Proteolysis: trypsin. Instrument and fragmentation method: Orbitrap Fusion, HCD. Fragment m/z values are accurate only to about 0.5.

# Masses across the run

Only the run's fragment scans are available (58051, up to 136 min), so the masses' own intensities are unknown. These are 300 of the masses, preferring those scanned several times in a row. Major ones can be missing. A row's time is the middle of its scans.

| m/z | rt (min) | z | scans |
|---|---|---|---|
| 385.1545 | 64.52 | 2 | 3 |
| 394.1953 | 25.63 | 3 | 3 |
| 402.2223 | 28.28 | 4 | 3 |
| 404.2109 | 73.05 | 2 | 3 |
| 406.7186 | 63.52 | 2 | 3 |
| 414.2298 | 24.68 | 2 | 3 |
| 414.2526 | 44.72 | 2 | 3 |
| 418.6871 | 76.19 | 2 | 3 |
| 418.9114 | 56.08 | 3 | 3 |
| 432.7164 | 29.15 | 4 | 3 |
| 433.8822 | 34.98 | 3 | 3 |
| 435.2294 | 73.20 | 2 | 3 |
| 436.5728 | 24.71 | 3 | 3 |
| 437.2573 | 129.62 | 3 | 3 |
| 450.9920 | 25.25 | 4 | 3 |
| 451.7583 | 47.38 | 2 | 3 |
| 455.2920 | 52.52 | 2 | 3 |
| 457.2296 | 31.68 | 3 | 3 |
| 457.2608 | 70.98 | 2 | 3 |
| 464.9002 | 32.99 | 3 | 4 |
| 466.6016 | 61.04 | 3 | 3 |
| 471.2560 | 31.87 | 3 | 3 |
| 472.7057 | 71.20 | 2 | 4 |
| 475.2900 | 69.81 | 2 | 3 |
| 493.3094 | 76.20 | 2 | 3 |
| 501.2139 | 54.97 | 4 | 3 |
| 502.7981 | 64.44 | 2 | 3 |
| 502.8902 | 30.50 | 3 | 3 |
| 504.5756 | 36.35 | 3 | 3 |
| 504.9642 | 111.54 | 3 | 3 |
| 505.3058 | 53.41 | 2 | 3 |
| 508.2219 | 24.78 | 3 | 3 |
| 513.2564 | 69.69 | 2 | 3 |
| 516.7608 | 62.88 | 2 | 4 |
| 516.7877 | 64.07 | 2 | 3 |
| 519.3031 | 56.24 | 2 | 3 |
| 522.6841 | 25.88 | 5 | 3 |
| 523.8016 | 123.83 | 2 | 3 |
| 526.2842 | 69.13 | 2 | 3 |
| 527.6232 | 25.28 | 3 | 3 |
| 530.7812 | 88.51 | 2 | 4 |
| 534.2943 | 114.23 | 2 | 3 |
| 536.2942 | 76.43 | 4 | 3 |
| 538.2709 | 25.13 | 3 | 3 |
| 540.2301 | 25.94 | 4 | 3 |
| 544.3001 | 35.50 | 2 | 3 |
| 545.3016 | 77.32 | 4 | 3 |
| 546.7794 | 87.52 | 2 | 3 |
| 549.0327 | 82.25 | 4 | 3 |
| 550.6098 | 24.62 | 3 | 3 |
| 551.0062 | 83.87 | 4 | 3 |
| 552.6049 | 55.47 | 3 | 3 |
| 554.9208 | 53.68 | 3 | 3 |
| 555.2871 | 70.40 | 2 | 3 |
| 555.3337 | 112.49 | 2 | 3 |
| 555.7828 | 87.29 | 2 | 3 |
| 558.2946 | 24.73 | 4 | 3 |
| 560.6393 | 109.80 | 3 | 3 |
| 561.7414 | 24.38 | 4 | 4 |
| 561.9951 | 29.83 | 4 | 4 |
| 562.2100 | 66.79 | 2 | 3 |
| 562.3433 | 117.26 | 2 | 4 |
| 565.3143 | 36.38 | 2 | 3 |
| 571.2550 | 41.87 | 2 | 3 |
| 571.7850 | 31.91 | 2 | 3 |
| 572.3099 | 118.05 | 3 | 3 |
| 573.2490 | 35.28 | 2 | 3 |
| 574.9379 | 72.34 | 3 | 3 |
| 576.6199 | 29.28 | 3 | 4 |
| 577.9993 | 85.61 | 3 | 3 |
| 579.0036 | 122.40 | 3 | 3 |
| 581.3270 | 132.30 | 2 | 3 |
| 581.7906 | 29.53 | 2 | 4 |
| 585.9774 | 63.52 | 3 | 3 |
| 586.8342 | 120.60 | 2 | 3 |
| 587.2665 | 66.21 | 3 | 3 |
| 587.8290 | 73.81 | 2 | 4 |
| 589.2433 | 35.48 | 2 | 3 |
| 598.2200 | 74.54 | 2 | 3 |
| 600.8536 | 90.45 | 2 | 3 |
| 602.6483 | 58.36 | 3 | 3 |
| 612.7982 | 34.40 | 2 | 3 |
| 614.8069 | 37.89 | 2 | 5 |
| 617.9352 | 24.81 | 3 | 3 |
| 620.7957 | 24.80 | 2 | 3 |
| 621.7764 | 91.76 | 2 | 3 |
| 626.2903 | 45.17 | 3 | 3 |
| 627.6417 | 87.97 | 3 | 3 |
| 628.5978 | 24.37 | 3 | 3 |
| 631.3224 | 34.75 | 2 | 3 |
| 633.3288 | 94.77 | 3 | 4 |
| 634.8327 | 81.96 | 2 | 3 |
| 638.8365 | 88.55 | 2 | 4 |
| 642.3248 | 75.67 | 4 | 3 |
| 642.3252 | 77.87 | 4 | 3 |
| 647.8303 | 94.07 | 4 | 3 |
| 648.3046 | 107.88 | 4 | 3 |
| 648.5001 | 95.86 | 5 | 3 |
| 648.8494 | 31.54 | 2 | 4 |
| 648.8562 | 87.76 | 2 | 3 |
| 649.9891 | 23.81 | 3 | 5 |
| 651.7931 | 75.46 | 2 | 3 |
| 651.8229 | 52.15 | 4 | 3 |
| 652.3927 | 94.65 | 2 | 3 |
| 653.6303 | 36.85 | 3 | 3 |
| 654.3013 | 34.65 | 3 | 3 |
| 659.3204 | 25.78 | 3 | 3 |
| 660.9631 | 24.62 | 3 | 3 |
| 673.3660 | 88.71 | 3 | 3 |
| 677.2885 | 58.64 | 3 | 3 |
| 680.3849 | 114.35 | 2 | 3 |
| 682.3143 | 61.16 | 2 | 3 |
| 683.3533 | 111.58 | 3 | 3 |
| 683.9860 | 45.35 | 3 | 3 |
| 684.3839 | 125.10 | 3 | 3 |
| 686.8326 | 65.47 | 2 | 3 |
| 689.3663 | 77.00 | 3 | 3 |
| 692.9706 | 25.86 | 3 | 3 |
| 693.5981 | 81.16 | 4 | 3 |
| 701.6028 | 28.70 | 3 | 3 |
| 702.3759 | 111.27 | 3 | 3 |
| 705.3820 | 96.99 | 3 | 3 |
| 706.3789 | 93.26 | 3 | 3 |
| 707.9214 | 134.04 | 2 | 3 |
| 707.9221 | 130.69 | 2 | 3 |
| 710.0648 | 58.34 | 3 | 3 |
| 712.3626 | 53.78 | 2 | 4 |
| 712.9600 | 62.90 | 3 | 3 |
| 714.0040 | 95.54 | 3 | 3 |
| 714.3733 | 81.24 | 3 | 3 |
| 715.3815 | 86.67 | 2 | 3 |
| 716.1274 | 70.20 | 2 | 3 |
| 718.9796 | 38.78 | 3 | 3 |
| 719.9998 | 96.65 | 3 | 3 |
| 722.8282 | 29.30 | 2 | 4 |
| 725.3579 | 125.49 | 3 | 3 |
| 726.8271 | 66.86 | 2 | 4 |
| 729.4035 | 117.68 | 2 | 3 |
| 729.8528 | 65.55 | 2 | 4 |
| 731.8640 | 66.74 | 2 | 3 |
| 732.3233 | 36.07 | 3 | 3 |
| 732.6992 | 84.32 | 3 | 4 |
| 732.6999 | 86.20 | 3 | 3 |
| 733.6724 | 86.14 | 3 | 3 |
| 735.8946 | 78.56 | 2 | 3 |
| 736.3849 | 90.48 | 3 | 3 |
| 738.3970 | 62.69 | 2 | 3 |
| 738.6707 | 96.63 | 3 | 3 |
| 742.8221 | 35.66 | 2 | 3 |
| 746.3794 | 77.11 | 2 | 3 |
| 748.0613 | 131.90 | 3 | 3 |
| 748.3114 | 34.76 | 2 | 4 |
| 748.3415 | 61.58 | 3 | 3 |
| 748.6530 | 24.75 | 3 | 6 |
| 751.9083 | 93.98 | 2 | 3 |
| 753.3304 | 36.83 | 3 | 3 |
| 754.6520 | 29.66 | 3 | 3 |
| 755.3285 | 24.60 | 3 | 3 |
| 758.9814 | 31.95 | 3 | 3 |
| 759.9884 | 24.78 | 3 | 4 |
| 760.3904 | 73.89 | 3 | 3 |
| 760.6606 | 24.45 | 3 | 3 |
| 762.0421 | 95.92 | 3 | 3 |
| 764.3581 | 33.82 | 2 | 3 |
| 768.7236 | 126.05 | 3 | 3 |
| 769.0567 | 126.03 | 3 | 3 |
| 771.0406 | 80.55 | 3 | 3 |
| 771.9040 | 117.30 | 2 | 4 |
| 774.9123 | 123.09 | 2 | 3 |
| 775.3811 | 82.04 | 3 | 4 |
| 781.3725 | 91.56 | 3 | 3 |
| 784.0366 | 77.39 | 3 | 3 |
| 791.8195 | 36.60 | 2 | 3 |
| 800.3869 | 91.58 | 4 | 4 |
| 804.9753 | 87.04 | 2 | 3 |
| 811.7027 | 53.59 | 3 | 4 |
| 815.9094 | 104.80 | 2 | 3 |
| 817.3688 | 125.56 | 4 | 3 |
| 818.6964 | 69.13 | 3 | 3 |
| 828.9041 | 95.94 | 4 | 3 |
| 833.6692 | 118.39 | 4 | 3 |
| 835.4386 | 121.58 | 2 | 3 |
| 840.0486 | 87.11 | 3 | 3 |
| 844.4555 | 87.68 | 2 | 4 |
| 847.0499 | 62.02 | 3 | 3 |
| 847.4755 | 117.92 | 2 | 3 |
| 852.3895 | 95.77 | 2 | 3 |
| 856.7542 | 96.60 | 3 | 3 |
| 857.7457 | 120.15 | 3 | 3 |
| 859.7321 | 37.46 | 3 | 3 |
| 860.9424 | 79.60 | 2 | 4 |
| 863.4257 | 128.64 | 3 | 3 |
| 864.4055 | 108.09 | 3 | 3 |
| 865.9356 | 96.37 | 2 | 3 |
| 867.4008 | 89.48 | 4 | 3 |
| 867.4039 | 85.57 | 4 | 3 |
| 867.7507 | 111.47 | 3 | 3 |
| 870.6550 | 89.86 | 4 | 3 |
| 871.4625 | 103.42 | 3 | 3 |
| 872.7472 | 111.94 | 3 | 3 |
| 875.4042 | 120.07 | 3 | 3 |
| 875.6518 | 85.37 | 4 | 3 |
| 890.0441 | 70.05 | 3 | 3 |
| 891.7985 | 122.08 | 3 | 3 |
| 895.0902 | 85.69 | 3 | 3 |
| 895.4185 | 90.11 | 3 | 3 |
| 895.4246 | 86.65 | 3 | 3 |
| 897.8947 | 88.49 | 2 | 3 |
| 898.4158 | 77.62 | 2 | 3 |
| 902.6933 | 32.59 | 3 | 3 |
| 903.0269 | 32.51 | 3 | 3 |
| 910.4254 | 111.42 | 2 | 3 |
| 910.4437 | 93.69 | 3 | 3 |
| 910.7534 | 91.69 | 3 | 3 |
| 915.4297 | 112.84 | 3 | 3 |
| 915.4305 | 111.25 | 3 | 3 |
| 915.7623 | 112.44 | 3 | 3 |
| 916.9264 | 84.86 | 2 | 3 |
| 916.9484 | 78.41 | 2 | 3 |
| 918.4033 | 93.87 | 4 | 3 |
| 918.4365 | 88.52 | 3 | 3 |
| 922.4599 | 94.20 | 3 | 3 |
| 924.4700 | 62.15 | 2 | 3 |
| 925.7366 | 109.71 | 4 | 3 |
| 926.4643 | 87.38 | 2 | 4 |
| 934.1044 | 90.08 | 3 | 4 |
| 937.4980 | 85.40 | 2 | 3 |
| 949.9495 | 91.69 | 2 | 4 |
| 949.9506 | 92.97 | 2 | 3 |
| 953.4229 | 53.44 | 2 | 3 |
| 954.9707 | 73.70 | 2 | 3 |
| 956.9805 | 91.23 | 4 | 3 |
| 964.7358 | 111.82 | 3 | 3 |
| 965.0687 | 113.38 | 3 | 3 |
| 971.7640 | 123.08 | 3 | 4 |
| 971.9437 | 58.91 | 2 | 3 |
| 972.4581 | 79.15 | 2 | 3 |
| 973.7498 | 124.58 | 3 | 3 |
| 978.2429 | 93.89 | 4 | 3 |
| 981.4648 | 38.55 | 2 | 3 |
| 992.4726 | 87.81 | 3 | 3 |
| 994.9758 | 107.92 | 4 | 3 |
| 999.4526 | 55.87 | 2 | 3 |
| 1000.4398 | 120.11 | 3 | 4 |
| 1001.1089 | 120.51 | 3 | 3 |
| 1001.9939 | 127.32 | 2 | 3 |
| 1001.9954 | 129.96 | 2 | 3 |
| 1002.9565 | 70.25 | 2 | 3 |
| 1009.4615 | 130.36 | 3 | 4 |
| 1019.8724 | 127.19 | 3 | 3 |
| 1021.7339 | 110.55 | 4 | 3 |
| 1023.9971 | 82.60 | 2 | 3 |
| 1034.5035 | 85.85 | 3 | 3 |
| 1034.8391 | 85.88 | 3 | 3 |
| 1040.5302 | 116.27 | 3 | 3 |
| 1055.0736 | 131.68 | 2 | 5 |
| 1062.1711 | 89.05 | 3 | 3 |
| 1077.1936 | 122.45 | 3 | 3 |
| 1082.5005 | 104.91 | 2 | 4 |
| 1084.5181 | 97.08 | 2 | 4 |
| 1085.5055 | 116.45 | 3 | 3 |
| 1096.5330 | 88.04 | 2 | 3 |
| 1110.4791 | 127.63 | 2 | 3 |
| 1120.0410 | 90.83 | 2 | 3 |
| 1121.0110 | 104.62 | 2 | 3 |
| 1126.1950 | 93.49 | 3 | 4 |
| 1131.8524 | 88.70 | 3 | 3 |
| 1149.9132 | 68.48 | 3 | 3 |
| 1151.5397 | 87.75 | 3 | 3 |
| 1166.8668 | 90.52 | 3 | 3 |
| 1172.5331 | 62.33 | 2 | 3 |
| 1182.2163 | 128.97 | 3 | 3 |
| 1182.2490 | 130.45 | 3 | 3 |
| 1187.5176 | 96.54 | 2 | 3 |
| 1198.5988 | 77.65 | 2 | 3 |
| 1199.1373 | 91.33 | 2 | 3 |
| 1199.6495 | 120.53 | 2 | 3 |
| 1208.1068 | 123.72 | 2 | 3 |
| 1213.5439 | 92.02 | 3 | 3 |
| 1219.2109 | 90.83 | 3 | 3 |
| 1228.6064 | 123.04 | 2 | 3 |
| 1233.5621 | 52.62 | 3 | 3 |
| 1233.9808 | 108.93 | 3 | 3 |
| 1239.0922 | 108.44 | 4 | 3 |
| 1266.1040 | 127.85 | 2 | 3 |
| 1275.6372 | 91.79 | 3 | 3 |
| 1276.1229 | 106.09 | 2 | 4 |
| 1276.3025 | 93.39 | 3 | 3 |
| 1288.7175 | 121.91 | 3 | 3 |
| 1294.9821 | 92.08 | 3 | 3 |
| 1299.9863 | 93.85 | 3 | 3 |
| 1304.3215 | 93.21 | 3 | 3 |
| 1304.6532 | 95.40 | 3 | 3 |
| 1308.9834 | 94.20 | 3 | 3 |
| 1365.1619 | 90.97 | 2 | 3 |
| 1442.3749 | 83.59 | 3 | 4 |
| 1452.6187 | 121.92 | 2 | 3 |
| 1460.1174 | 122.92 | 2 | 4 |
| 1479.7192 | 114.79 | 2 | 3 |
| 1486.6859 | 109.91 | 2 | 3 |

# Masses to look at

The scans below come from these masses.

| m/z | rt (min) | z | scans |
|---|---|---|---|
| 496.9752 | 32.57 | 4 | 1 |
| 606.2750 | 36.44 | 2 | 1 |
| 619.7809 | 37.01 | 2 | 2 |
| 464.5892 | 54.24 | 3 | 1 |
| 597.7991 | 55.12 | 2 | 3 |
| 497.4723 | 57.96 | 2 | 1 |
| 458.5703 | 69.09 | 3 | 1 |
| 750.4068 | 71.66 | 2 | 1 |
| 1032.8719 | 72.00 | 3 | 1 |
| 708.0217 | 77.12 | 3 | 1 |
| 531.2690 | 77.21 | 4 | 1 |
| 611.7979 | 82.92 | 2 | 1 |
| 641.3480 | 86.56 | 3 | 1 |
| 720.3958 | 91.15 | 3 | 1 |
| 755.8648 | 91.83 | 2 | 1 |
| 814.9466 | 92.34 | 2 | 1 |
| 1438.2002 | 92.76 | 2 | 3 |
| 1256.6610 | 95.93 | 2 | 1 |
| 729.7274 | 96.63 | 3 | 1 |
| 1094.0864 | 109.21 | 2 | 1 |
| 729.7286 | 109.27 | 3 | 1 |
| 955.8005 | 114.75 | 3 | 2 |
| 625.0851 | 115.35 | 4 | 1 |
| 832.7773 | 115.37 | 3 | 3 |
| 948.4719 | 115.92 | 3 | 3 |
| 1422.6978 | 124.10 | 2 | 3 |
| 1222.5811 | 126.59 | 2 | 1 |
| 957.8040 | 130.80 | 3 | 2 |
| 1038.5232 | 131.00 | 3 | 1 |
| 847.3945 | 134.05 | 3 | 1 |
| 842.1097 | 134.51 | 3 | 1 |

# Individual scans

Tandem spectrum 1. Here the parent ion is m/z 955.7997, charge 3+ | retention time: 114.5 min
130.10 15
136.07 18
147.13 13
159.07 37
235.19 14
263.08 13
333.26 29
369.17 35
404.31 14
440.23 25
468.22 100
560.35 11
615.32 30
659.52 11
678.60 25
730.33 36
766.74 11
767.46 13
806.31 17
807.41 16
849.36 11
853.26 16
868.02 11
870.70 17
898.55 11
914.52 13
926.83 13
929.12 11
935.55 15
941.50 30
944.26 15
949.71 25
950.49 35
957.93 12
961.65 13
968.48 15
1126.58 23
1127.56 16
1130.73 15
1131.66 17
Peak labels:
147.13,y1
333.26,y2
404.31,y3
870.70,y17 2+
949.71,y19 2+
263.08,b2
968.48,b8
1126.58,b10
766.74,b14 2+
1131.66,b22 2+
130.10,y1-NH3
235.19,a2
136.07,imm(Y)
159.07,imm(W)
1127.56,b10 isotope
Candidate peptides:
1) YVLTGRYDSAPATDGSGTALGWTVAWK plus a sodium ion in place of a proton (+21.982 Da), site not determined	40%

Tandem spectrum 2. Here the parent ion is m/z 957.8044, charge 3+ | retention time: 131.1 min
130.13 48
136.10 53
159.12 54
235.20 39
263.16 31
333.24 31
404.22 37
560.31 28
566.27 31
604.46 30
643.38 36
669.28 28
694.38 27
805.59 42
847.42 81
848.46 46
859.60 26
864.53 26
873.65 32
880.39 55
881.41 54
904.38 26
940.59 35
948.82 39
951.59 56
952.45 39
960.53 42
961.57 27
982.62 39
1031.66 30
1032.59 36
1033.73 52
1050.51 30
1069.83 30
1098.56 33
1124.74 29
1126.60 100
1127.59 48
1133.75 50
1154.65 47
Peak labels: -
Candidate peptides: unidentified

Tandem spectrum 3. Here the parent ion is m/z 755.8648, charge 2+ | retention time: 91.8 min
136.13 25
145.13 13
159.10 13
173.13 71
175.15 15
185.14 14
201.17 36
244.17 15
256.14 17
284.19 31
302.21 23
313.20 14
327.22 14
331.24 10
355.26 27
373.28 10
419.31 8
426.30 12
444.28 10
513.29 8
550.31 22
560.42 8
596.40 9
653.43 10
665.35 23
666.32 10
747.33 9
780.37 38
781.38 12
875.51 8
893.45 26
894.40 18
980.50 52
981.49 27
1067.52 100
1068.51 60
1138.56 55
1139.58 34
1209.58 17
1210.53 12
Peak labels:
175.15,y1
419.31,y3
550.31,y4
665.35,y5
780.37,y6
893.45,y7
980.50,y8
1067.52,y9
1138.56,y10
1209.58,y11
201.17,b2
302.21,b3
373.28,b4
444.28,b5
875.51,y7-H2O
596.40,y11-H2O 2+
284.19,b3-H2O
355.26,b4-H2O
426.30,b5-H2O
513.29,b6-H2O
173.13,a2
666.32,y5 isotope
781.38,y6 isotope
894.40,y7 isotope
981.49,y8 isotope
1068.51,y9 isotope
1139.58,y10 isotope
1210.53,y11 isotope
Candidate peptides:
1) SLTAASSLDDMLMR	99%

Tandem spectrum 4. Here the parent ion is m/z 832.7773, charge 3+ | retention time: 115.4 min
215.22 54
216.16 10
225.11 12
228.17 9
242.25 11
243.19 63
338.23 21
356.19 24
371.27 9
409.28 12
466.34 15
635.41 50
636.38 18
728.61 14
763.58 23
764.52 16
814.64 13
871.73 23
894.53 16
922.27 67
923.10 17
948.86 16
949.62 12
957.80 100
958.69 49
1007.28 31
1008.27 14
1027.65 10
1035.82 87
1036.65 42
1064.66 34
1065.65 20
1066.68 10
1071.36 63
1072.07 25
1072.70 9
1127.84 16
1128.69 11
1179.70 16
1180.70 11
Peak labels:
635.41,y5
763.58,y6
894.53,y7
1064.66,y9
1179.70,y10
728.61,y12 2+
814.64,y14 2+
871.73,y15 2+
922.27,y16 2+
957.80,y17 2+
1007.28,y18 2+
1035.82,y19 2+
1071.36,y20 2+
1127.84,y21 2+
243.19,b2
356.19,b3
225.11,b2-H2O
338.23,b3-H2O
409.28,b4-H2O
466.34,b5-H2O
215.22,a2
1065.65,y9 isotope
1180.70,y10 isotope
Candidate peptides:
1) ELLAGVATNTAYLDGLMKPYLSR	99%

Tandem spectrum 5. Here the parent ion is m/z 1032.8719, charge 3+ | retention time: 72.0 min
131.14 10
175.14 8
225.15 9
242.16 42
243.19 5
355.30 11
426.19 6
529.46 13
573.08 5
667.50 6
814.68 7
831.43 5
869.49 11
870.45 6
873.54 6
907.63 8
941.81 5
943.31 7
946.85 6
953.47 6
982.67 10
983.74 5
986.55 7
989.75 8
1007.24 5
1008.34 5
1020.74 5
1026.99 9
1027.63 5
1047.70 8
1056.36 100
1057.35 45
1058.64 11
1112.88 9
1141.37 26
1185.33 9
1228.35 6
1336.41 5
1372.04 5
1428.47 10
Peak labels:
175.14,y1
831.43,y7
529.46,y9 2+
943.31,y17 2+
1056.36,y19 2+
1112.88,y20 2+
1141.37,y21 2+
1228.35,y23 2+
1336.41,y25 2+
1372.04,y26 2+
1428.47,y27 2+
242.16,b2
355.30,b3
426.19,b4
873.54,b9
986.55,b10
941.81,b18 2+
1020.74,b20 2+
225.15,b2-NH3
1026.99,parent-H2O 3+
Candidate peptides:
1) IQIASESSGIPERPCVLTGTPESIEQAKR	90%

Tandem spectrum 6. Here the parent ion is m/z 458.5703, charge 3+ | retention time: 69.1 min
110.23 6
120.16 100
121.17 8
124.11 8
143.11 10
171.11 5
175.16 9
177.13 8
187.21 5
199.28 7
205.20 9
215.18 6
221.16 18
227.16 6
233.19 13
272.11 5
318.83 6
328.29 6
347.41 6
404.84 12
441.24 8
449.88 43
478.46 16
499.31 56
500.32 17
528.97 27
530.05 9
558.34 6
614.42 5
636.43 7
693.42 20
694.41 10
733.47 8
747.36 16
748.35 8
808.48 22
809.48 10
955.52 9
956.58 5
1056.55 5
Peak labels:
175.16,y1
499.31,y4
636.43,y5
318.83,y5 2+
693.42,y6
347.41,y6 2+
808.48,y7
404.84,y7 2+
955.52,y8
478.46,y8 2+
1056.55,y9
528.97,y9 2+
205.20,b2
187.21,b2-H2O
177.13,a2
110.23,imm(H)
120.16,imm(F)
500.32,y4 isotope
694.41,y6 isotope
809.48,y7 isotope
956.58,y8 isotope
Candidate peptides:
1) FGITFDGHPNLR	99%

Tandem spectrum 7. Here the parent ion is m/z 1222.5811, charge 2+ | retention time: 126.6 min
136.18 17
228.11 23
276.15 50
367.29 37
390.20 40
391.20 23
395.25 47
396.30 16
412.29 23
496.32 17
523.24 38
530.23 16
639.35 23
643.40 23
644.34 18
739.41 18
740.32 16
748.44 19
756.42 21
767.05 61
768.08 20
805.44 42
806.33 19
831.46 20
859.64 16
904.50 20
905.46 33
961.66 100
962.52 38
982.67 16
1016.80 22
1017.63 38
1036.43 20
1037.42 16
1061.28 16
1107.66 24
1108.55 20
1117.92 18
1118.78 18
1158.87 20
Peak labels:
276.15,y2
391.20,y3
639.35,y5
905.46,y7
1036.43,y8
1107.66,y9
767.05,y13 2+
831.46,y14 2+
961.66,y16 2+
395.25,b4
523.24,b5
367.29,a4
136.18,imm(Y)
396.30,b4 isotope
1037.42,y8 isotope
1108.55,y9 isotope
Candidate peptides:
1) (pyro)-QLGLQPYEPISQAMHEFTDTR	99%

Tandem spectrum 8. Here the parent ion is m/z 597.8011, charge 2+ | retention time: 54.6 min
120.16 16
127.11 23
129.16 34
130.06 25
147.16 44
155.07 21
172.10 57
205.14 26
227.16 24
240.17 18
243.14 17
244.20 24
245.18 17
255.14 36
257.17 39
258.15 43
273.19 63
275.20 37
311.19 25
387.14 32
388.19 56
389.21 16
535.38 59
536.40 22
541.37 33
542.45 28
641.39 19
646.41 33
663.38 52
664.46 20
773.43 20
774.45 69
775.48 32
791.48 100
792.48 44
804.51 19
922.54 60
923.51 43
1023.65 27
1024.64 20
Peak labels:
147.16,y1
275.20,y2
388.19,y3
535.38,y4
663.38,y5
791.48,y6
922.54,y7
1023.65,y8
172.10,b2
273.19,b3
129.16,y1-H2O
257.17,y2-H2O
773.43,y6-H2O
155.07,b2-NH3
255.14,b3-H2O
387.14,b4-NH3
120.16,imm(F)
389.21,y3 isotope
536.40,y4 isotope
664.46,y5 isotope
792.48,y6 isotope
923.51,y7 isotope
1024.64,y8 isotope
Candidate peptides:
1) GNTMQQFLQK	99%

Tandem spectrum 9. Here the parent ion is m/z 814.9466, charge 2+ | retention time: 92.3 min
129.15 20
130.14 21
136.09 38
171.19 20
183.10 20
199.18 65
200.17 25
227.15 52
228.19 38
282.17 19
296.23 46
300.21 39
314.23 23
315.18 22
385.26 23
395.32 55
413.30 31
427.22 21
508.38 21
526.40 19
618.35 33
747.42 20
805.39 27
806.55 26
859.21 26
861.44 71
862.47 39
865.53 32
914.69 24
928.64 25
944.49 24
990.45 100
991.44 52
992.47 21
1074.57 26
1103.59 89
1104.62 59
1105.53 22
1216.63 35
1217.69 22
Peak labels:
618.35,y6
747.42,y7
861.44,y8
990.45,y9
1103.59,y10
1216.63,y11
227.15,b2
314.23,b3
413.30,b4
526.40,b5
296.23,b3-H2O
395.32,b4-H2O
508.38,b5-H2O
865.53,b8-NH3
199.18,a2
385.26,a4 or y3-H2O
862.47,y8 isotope
991.44,y9 isotope
1104.62,y10 isotope
1217.69,y11 isotope
Candidate peptides:
1) ILSVLLENESGALS(fo)R	45%
2) ILSVLLENES(fo)GALSR	40%

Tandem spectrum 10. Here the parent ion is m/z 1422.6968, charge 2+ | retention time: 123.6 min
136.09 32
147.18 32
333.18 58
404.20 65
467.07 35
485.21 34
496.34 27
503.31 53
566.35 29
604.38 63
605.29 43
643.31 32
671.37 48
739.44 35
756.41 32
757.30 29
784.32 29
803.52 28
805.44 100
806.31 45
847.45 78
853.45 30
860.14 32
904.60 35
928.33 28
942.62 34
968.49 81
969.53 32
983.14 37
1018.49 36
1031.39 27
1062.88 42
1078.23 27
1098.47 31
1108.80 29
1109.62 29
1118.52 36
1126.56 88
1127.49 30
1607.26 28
Peak labels: -
Candidate peptides: none found

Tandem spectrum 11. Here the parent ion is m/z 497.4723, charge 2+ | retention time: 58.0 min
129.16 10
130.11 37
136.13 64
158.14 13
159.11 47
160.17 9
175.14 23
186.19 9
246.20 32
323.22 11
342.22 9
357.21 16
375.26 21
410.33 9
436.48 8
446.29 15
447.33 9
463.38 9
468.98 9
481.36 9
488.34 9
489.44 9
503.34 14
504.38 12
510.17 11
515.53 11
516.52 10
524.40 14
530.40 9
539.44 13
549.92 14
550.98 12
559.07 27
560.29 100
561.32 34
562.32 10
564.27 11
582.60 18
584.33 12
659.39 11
Peak labels: -
Candidate peptides: unidentified

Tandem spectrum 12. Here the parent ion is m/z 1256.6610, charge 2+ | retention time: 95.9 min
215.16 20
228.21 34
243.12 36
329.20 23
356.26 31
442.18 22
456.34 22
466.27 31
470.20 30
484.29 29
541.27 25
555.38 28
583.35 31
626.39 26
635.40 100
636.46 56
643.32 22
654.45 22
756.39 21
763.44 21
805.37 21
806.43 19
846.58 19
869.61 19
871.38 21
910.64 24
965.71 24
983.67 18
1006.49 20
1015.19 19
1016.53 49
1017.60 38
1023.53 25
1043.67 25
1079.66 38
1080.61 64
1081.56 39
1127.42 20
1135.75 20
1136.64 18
Compared with scan 4, this peptide measures about 16.00 Da heavier. The peaks in common include scan 4's b2, b3, y5 and y6. Moved by the same mass, divided by the ion's charge: that scan's y7 to 910.64, y9 to 1080.61, y17 2+ to 965.71, y18 2+ to 1015.19, y19 2+ to 1043.67.
Peak labels:
635.40,y5
763.44,y6
910.64,y7
1080.61,y9
965.71,y17 2+
1015.19,y18 2+
1043.67,y19 2+
1135.75,y21 2+
243.12,b2
356.26,b3
484.29,b5
583.35,b6
654.45,b7
869.61,b9
466.27,b5-H2O
215.16,a2
456.34,a5
555.38,a6
626.39,a7
1023.53,y8 or b11-H2O
1081.56,y9 isotope
Candidate peptides:
1) ELLAGVATNTAYLDGLM(ox)KPYLSR	99%

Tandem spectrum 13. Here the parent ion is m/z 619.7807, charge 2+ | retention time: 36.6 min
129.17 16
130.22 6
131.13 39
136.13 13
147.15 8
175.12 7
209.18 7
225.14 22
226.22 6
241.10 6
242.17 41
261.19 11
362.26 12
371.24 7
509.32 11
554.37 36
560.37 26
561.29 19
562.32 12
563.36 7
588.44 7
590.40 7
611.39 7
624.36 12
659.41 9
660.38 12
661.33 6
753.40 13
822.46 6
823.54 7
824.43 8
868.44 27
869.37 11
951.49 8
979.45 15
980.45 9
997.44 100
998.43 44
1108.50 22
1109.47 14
Peak labels:
147.15,y1
261.19,y2
362.26,y3
509.32,y4
624.36,y5
753.40,y6
868.44,y7
997.44,y8
242.17,b2
371.24,b3
129.17,y1-H2O
979.45,y8-H2O
1108.50,y9-NH3
554.37,y9-H2O 2+
225.14,b2-NH3
869.37,y7 isotope
998.43,y8 isotope
1109.47,y9-NH3 isotope
Candidate peptides:
1) LQEDES(fo)FTNK	90%

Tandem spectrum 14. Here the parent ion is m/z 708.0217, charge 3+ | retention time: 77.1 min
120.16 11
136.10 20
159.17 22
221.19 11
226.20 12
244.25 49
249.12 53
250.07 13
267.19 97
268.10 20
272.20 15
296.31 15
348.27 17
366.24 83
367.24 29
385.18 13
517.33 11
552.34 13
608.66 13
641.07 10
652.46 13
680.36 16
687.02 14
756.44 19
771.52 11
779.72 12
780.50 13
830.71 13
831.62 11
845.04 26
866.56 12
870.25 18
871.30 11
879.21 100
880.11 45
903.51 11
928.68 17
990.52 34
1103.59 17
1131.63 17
Peak labels:
244.25,y2
517.33,y4
680.36,y5
1131.63,y9
687.02,y11 2+
830.71,y13 2+
879.21,y14 2+
928.68,y15 2+
267.19,b2
366.24,b3
226.20,y2-H2O
249.12,b2-H2O
348.27,b3-H2O
136.10,imm(Y)
159.17,imm(W)
367.24,b3 isotope
Candidate peptides:
1) EHVPTWLQNTHVYSWPK	99%

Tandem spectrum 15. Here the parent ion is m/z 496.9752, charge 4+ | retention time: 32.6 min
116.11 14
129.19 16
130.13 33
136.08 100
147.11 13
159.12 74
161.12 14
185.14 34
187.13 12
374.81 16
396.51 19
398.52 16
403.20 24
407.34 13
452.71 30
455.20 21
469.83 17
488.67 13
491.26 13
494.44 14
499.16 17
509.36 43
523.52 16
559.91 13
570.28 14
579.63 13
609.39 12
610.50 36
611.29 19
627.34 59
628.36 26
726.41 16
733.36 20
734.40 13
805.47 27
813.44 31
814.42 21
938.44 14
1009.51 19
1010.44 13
Peak labels:
147.11,y1
455.20,y5
570.28,y6
627.34,y7
813.44,y8
407.34,y8 2+
488.67,y9 2+
938.44,b8
469.83,b8 2+
1009.51,b9
129.19,y1-H2O
130.13,y1-NH3
187.13,y2-NH3
609.39,y7-H2O
805.47,b7-H2O
185.14,a2
136.08,imm(Y)
159.12,imm(W)
628.36,y7 isotope
814.42,y8 isotope
1010.44,b9 isotope
Candidate peptides:
1) LVEHTENDAYWGDGGHGK	90%

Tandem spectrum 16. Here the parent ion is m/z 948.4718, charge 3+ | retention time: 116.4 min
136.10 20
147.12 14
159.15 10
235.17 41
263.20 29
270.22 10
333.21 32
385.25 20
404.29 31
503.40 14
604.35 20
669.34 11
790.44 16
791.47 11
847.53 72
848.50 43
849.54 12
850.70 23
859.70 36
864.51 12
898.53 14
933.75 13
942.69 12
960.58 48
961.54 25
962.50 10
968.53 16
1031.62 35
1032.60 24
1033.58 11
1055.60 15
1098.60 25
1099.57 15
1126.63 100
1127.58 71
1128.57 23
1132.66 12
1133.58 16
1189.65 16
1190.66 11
Peak labels:
147.12,y1
333.21,y2
404.29,y3
503.40,y4
604.35,y5
790.44,y6
847.53,y7
960.58,y8
1031.62,y9
1132.66,y10
1189.65,y11
859.70,y17 2+
263.20,b2
968.53,b8
1055.60,b9
1126.63,b10
850.70,y17-H2O 2+
235.17,a2
1098.60,a10
136.10,imm(Y)
159.15,imm(W)
848.50,y7 isotope
961.54,y8 isotope
1032.60,y9 isotope
1127.58,b10 isotope
1190.66,y11 isotope
Candidate peptides:
1) YVLTGRYDSAPATDGSGTALGWTVAWK	99%

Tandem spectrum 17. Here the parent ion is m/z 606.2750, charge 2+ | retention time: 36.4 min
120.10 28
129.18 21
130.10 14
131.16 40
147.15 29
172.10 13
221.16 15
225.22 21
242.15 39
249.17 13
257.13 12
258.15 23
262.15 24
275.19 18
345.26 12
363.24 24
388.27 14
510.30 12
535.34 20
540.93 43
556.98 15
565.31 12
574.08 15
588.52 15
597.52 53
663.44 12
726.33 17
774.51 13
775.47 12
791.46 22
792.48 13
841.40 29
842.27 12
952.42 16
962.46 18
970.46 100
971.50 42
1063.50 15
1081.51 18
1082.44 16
Relative to scan 13, the neutral mass is about 27.01 Da lighter. Shared peaks include that scan's b2 and y1. Moved by the same mass: scan 13's y6 to 726.33, y7 to 841.40, y8 to 970.46.
Peak labels:
147.15,y1
262.15,y2
363.24,y3
510.30,y4
726.33,y6
841.40,y7
970.46,y8
242.15,b2
129.18,y1-H2O
345.26,y3-H2O
952.42,y8-H2O
1081.51,y9-NH3
540.93,y9-H2O 2+
225.22,b2-NH3
597.52,parent-H2O 2+
120.10,imm(F)
842.27,y7 isotope
971.50,y8 isotope
1082.44,y9-NH3 isotope
Candidate peptides:
1) LQEDESFTN(deam)K	99%

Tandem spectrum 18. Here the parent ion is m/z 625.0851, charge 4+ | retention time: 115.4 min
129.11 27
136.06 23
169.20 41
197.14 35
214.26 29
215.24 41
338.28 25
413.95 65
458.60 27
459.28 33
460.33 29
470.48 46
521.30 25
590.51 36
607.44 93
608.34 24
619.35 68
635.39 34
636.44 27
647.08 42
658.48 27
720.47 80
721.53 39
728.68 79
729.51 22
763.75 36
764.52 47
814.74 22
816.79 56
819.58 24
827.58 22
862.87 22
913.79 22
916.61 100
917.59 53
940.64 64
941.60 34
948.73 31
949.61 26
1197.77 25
Peak labels:
635.39,y5
590.51,y10 2+
647.08,y11 2+
728.68,y12 2+
814.74,y14 2+
214.26,b4 2+
338.28,b3-H2O
215.24,a2
521.30,b11 2+ or y4-NH3
763.75,y13 2+ or y6
862.87,y15-H2O 2+ or y15-NH3 2+
136.06,imm(Y)
Candidate peptides:
1) ELLAGVATNTAYLDGLMKPYLSR isolated at M+1	90%

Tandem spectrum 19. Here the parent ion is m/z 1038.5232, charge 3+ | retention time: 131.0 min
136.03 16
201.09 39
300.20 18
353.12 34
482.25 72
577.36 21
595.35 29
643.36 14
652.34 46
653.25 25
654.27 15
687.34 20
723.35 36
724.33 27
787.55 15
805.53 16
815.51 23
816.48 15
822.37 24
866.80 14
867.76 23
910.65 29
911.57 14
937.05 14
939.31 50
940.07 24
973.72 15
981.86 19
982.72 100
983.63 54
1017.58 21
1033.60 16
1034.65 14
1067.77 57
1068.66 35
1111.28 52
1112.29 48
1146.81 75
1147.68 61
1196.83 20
Peak labels:
687.34,y6
815.51,y7
1033.60,y9
910.65,y17 2+
939.31,y18 2+
982.72,y19 2+
1067.77,y21 2+
1111.28,y22 2+
1146.81,y23 2+
353.12,b4
482.25,b5
595.35,b6
652.34,b7
723.35,b8
822.37,b9
973.72,y19-H2O 2+
577.36,b6-H2O
866.80,y16 2+ or b20-H2O 2+
653.25,b7 isotope
816.48,y7 isotope
Candidate peptides:
1) [-17.0265]-QAVAEIGAVASGISGSGPTLFALCDKPDTAQR	90%

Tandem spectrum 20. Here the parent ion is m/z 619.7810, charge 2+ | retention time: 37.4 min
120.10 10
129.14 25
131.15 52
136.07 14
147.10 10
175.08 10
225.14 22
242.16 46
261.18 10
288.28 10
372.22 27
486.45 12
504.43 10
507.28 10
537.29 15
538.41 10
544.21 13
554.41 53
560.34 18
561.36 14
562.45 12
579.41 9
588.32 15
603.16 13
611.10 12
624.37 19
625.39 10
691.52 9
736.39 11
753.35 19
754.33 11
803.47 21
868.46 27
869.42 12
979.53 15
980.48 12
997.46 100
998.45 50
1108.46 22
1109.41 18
Same precursor as scan 13. A modification may sit on another residue here, which would move the fragments between the two sites. Shared peaks include that scan's b2, y1, y2, y5, y6, y7 and y8.
Peak labels:
147.10,y1
261.18,y2
537.29,y4
624.37,y5
753.35,y6
868.46,y7
997.46,y8
242.16,b2
129.14,y1-H2O
372.22,y3-H2O
736.39,y6-NH3
1108.46,y9-NH3
554.41,y9-H2O 2+
225.14,b2-NH3
611.10,parent-H2O 2+
120.10,imm(F)
625.39,y5 isotope
754.33,y6 isotope
869.42,y7 isotope
998.45,y8 isotope
1109.41,y9-NH3 isotope
Candidate peptides:
1) LQEDESFT(fo)NK	80%
2) LQEDES(fo)FTNK	10%

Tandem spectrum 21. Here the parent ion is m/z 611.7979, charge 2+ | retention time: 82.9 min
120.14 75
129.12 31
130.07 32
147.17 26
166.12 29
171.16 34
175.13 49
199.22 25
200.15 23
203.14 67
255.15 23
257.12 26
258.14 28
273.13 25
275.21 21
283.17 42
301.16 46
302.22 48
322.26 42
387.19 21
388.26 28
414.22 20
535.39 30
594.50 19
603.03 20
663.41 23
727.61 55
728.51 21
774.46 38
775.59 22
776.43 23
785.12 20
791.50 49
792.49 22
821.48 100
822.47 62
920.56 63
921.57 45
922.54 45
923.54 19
Compared with scan 8, this peptide measures about 27.99 Da heavier. The peaks in common include scan 8's y1, y2, y3, y4, y5, y6 and y7. Shifted by that mass: scan 8's b2 to 200.15, b3 to 301.16.
Peak labels:
147.17,y1
275.21,y2
388.26,y3
535.39,y4
663.41,y5
791.50,y6
922.54,y7
200.15,b2
301.16,b3
129.12,y1-H2O
257.12,y2-H2O
258.14,y2-NH3
283.17,b3-H2O
414.22,b4-H2O
273.13,a3
603.03,parent-H2O 2+
120.14,imm(F)
792.49,y6 isotope
923.54,y7 isotope
Candidate peptides:
1) (fo)-GNTMQQFLQK	90%

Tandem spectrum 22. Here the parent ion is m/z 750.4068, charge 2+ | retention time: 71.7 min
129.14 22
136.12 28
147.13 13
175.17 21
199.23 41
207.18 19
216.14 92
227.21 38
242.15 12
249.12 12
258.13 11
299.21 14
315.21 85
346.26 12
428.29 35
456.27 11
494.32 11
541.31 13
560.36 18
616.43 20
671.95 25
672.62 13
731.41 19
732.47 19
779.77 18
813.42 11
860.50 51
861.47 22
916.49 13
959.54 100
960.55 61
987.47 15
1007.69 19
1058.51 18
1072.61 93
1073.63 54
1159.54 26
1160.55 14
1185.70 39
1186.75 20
Peak labels:
175.17,y1
616.43,y5
731.41,y6
860.50,y7
959.54,y8
1072.61,y9
1185.70,y10
216.14,b2
315.21,b3
428.29,b4
541.31,b5
861.47,y7 isotope
960.55,y8 isotope
1073.63,y9 isotope
1186.75,y10 isotope
Candidate peptides:
1) TNVLIVEDEQAIR	99%

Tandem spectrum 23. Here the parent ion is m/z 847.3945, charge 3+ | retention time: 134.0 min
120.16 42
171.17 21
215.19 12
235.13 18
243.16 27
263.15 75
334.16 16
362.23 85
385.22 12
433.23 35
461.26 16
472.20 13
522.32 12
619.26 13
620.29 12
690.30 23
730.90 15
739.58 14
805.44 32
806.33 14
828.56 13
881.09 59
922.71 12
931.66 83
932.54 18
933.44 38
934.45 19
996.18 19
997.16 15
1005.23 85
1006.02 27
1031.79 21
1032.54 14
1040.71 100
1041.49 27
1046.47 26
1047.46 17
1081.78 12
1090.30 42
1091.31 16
Peak labels:
243.16,y2
472.20,y4
619.26,y5
690.30,y6
805.44,y7
933.44,y8
1046.47,y9
730.90,y12 2+
881.09,y15 2+
931.66,y16 2+
1005.23,y17 2+
1040.71,y18 2+
1090.30,y19 2+
263.15,b2
362.23,b3
461.26,b4
996.18,y17-H2O 2+
235.13,a2
334.16,a3
120.16,imm(F)
806.33,y7 isotope
1047.46,y9 isotope
Candidate peptides:
1) FDVVAFTGNEVEWIKDAFNDHS	99%

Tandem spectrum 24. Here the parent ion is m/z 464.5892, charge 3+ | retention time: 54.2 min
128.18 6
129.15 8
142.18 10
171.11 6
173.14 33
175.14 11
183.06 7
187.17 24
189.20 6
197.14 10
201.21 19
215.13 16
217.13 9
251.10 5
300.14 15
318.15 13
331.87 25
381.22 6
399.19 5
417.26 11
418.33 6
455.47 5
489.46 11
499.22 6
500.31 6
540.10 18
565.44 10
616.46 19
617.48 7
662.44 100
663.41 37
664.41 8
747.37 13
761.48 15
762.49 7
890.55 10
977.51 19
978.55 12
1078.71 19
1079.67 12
Peak labels:
175.14,y1
565.44,y4
662.44,y5
331.87,y5 2+
761.48,y6
381.22,y6 2+
890.55,y7
977.51,y8
489.46,y8 2+
1078.71,y9
540.10,y9 2+
215.13,b2
197.14,b2-H2O
187.17,a2
663.41,y5 isotope
762.49,y6 isotope
978.55,y8 isotope
1079.67,y9 isotope
Candidate peptides:
1) ITVTSEVPFS(fo)KR	90%

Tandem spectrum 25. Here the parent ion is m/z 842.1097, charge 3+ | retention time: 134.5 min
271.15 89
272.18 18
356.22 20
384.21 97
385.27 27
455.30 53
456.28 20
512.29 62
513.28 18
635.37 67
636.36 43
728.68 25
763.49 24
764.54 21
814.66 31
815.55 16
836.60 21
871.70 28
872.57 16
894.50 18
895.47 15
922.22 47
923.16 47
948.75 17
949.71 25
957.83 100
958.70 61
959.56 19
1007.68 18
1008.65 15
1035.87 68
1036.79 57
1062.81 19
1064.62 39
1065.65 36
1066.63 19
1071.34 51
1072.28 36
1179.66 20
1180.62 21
Relative to scan 4, the neutral mass is about 28.00 Da heavier. Recurring here: that scan's y10, y12 2+, y14 2+, y15 2+, y16 2+, y17 2+, y19 2+ and y20 2+. Moved by the same mass: that scan's b2 to 271.15, b3 to 384.21.
Peak labels:
635.37,y5
763.49,y6
894.50,y7
1007.68,y8
1064.62,y9
1179.66,y10
728.68,y12 2+
814.66,y14 2+
871.70,y15 2+
922.22,y16 2+
957.83,y17 2+
1035.87,y19 2+
1071.34,y20 2+
271.15,b2
384.21,b3
455.30,b4
512.29,b5
948.75,y17-H2O 2+
356.22,a3
385.27,b3 isotope
456.28,b4 isotope
513.28,b5 isotope
Candidate peptides:
1) (fo)-ELLAGVATNTAYLDGLMKPYLSR	90%

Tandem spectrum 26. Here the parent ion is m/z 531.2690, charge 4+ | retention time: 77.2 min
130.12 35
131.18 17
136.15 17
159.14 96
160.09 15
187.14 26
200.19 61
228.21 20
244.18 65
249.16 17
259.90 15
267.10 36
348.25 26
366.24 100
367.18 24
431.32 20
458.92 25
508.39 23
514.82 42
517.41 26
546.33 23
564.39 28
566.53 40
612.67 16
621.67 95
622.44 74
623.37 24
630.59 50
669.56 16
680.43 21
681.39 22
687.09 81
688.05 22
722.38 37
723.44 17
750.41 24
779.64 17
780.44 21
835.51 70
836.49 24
Same neutral mass as scan 14, in a different charge state and at about the same time. Shared peaks include that scan's b2, b3, y2, y4, y5 and y11 2+.
Peak labels:
244.18,y2
517.41,y4
680.43,y5
566.53,y9 2+
630.59,y10 2+
687.09,y11 2+
267.10,b2
366.24,b3
564.39,b5
750.41,b6
130.12,y1-NH3
249.16,b2-H2O
348.25,b3-H2O
546.33,b5-H2O
136.15,imm(Y)
159.14,imm(W)
367.18,b3 isotope
Candidate peptides:
1) EHVPTWLQNTHVYSWPK	99%

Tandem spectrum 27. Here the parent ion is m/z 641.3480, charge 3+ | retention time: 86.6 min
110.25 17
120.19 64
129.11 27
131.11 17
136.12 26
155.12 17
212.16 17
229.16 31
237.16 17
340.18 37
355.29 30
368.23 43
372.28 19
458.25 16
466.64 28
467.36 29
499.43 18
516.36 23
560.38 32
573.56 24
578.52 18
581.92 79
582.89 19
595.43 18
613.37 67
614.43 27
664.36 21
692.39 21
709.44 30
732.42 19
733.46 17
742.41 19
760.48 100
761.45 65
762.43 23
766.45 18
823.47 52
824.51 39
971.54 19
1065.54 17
Peak labels:
368.23,y3
499.43,y4
709.44,y6
355.29,y6 2+
766.45,y7
823.47,y8
1065.54,y11
581.92,y12 2+
613.37,b6
760.48,b7
458.25,b9 2+
971.54,b10
595.43,b6-H2O
742.41,b7-H2O
732.42,a7
120.19,imm(F)
614.43,b6 isotope
Candidate peptides:
1) KLNSAVFPGGQGGPLMHVI	99%

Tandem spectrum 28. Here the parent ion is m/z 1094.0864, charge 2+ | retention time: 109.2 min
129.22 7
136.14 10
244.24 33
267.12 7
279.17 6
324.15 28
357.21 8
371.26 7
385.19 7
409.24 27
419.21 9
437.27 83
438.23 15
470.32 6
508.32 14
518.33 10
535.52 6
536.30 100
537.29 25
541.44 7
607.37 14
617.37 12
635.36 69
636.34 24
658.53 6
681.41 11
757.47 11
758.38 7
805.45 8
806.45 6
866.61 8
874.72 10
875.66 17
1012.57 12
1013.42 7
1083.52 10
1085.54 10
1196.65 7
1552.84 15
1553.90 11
Peak labels:
244.24,y2
357.21,y3
470.32,y4
541.44,y5
757.47,y7
1552.84,y15
267.12,b2
324.15,b3
437.27,b4
536.30,b5
635.36,b6
658.53,b13 2+
129.22,y1-H2O
419.21,b4-H2O
518.33,b5-H2O
617.37,b6-H2O
409.24,a4
508.32,a5
607.37,a6
438.23,b4 isotope
537.29,b5 isotope
636.34,b6 isotope
1553.90,y15 isotope
Candidate peptides:
1) (fo)-HTGLVVPLDAANVDTDAIIPK	85%

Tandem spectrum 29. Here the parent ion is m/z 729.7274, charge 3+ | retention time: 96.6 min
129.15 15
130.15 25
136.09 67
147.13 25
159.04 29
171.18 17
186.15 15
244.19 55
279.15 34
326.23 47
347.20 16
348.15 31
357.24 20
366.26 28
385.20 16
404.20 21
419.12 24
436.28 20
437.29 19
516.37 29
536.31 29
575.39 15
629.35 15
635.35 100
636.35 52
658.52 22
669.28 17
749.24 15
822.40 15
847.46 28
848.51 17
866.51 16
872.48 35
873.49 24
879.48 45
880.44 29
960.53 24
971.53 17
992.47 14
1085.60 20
The same neutral mass as scan 28, in a different charge state, but 13 min earlier. The peaks in common include scan 28's b5, b6, b13 2+, y2 and y3.
Peak labels:
147.13,y1
244.19,y2
357.24,y3
872.48,y8
971.53,y9
1085.60,y10
536.31,b5
635.35,b6
960.53,b9
516.37,b10 2+
658.52,b13 2+
129.15,y1-H2O
130.15,y1-NH3
419.12,b4-H2O
636.35,b6 isotope
873.49,y8 isotope
Candidate peptides:
1) (fo)-HTGLVVPLDAANVDTDAIIPK	70%
2) HT(fo)GLVVPLDAANVDTDAIIPK	15%

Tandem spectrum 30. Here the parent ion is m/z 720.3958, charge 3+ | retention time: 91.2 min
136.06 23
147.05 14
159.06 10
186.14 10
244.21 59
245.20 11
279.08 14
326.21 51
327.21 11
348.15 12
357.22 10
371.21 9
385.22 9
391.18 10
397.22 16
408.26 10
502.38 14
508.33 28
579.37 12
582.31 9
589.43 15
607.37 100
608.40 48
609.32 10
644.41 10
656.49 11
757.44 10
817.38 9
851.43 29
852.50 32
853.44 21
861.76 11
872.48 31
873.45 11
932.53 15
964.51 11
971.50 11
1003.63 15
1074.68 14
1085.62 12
Relative to scan 28, this peptide measures about 27.99 Da lighter. Shared peaks include that scan's y2, y3 and y7. Moved by the same mass, divided by the ion's charge: scan 28's b5 to 508.33, b6 to 607.37, b13 2+ to 644.41.
Peak labels:
147.05,y1
244.21,y2
357.22,y3
656.49,y6
757.44,y7
872.48,y8
971.50,y9
1085.62,y10
508.33,b5
607.37,b6
1003.63,b10
502.38,b10 2+
1074.68,b11
644.41,b13 2+
391.18,b4-H2O
589.43,b6-H2O
817.38,b8 or y16-H2O 2+
932.53,b9 or y18 2+
608.40,b6 isotope
873.45,y8 isotope
Candidate peptides:
1) HTGLVVPLDAANVDTDAIIPK	99%

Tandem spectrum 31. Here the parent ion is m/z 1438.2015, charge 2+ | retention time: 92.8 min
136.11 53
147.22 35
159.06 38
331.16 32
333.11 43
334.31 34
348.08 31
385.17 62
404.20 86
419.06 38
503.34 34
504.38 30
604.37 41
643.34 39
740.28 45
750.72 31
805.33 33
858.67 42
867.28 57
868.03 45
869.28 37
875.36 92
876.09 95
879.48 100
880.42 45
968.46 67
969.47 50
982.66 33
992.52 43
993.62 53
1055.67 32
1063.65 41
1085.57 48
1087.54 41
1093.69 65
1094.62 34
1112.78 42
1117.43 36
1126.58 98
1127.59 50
Peak labels:
147.22,y1
333.11,y2
404.20,y3
503.34,y4
604.37,y5
879.48,y7
992.52,y8
1063.65,y9
875.36,y17 2+
1093.69,y21 2+
968.46,b8
1055.67,b9
1126.58,b10
159.06,imm(W)
880.42,y7 isotope
969.47,b8 isotope
1127.59,b10 isotope
Candidate peptides:
1) YVLTGRYDSAPATDGSGTALGW(diox)TVAWK	40%

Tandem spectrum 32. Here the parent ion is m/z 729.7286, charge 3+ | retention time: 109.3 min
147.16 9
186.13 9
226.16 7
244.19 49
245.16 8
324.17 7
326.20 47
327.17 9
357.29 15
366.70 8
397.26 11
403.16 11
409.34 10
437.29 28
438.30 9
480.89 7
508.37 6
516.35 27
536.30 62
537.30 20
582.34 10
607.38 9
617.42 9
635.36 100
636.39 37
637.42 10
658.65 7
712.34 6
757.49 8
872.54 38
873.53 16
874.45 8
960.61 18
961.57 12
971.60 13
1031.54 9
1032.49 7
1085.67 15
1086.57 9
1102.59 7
Same neutral mass as scan 28, in a different charge state and at about the same time. The peaks in common include scan 28's b3, b4, b5, b6, b13 2+, y2, y3 and y7.
Peak labels:
147.16,y1
244.19,y2
357.29,y3
757.49,y7
872.54,y8
971.60,y9
1085.67,y10
324.17,b3
437.29,b4
536.30,b5
635.36,b6
366.70,b7 2+
960.61,b9
480.89,b9 2+
1031.54,b10
516.35,b10 2+
1102.59,b11
658.65,b13 2+
226.16,y2-H2O
617.42,b6-H2O
409.34,a4
508.37,a5
607.38,a6
438.30,b4 isotope
537.30,b5 isotope
636.39,b6 isotope
873.53,y8 isotope
961.57,b9 isotope
1086.57,y10 isotope
Candidate peptides:
1) (fo)-HTGLVVPLDAANVDTDAIIPK	65%
2) HT(fo)GLVVPLDAANVDTDAIIPK	15%

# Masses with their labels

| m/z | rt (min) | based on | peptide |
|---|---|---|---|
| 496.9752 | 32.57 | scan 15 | LVEHTENDAYWGDGGHGK |
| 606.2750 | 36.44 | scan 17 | LQEDESFTN(deam)K |
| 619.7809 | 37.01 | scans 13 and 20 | LQEDES(fo)FTNK |
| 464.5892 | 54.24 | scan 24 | ITVTSEVPFS(fo)KR |
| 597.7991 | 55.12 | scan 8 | GNTMQQFLQK |
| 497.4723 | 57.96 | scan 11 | not assigned |
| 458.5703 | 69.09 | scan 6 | FGITFDGHPNLR |
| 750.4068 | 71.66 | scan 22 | TNVLIVEDEQAIR |
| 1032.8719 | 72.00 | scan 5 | IQIASESSGIPERPCVLTGTPESIEQAKR |
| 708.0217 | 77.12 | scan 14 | EHVPTWLQNTHVYSWPK |
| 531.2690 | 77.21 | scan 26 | EHVPTWLQNTHVYSWPK |
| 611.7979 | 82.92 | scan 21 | (fo)-GNTMQQFLQK |
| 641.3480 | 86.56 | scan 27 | KLNSAVFPGGQGGPLMHVI |
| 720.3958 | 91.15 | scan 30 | HTGLVVPLDAANVDTDAIIPK |
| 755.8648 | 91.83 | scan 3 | SLTAASSLDDMLMR |
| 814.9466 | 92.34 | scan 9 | ILSVLLENESGALS(fo)R (site uncertain) |
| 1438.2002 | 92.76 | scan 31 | YVLTGRYDSAPATDGSGTALGW(diox)TVAWK (only a guess) |
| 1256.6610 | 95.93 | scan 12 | ELLAGVATNTAYLDGLM(ox)KPYLSR |
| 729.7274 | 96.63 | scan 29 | (fo)-HTGLVVPLDAANVDTDAIIPK (site uncertain) |
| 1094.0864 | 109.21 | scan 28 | (fo)-HTGLVVPLDAANVDTDAIIPK |
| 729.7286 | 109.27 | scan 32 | (fo)-HTGLVVPLDAANVDTDAIIPK (site uncertain) |
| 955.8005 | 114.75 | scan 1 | YVLTGRYDSAPATDGSGTALGWTVAWK + a sodium ion in place of a proton (+21.982 Da) (site open) (only a guess) |
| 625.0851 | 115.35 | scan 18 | ELLAGVATNTAYLDGLMKPYLSR isolated at M+1 |
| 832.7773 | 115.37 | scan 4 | ELLAGVATNTAYLDGLMKPYLSR |
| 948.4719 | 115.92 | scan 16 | YVLTGRYDSAPATDGSGTALGWTVAWK |
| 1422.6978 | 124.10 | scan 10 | not assigned |
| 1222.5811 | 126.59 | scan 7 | (pyro)-QLGLQPYEPISQAMHEFTDTR |
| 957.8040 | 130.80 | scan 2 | not assigned |
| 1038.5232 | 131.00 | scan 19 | [-17.0265]-QAVAEIGAVASGISGSGPTLFALCDKPDTAQR |
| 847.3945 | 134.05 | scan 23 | FDVVAFTGNEVEWIKDAFNDHS |
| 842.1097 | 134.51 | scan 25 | (fo)-ELLAGVATNTAYLDGLMKPYLSR |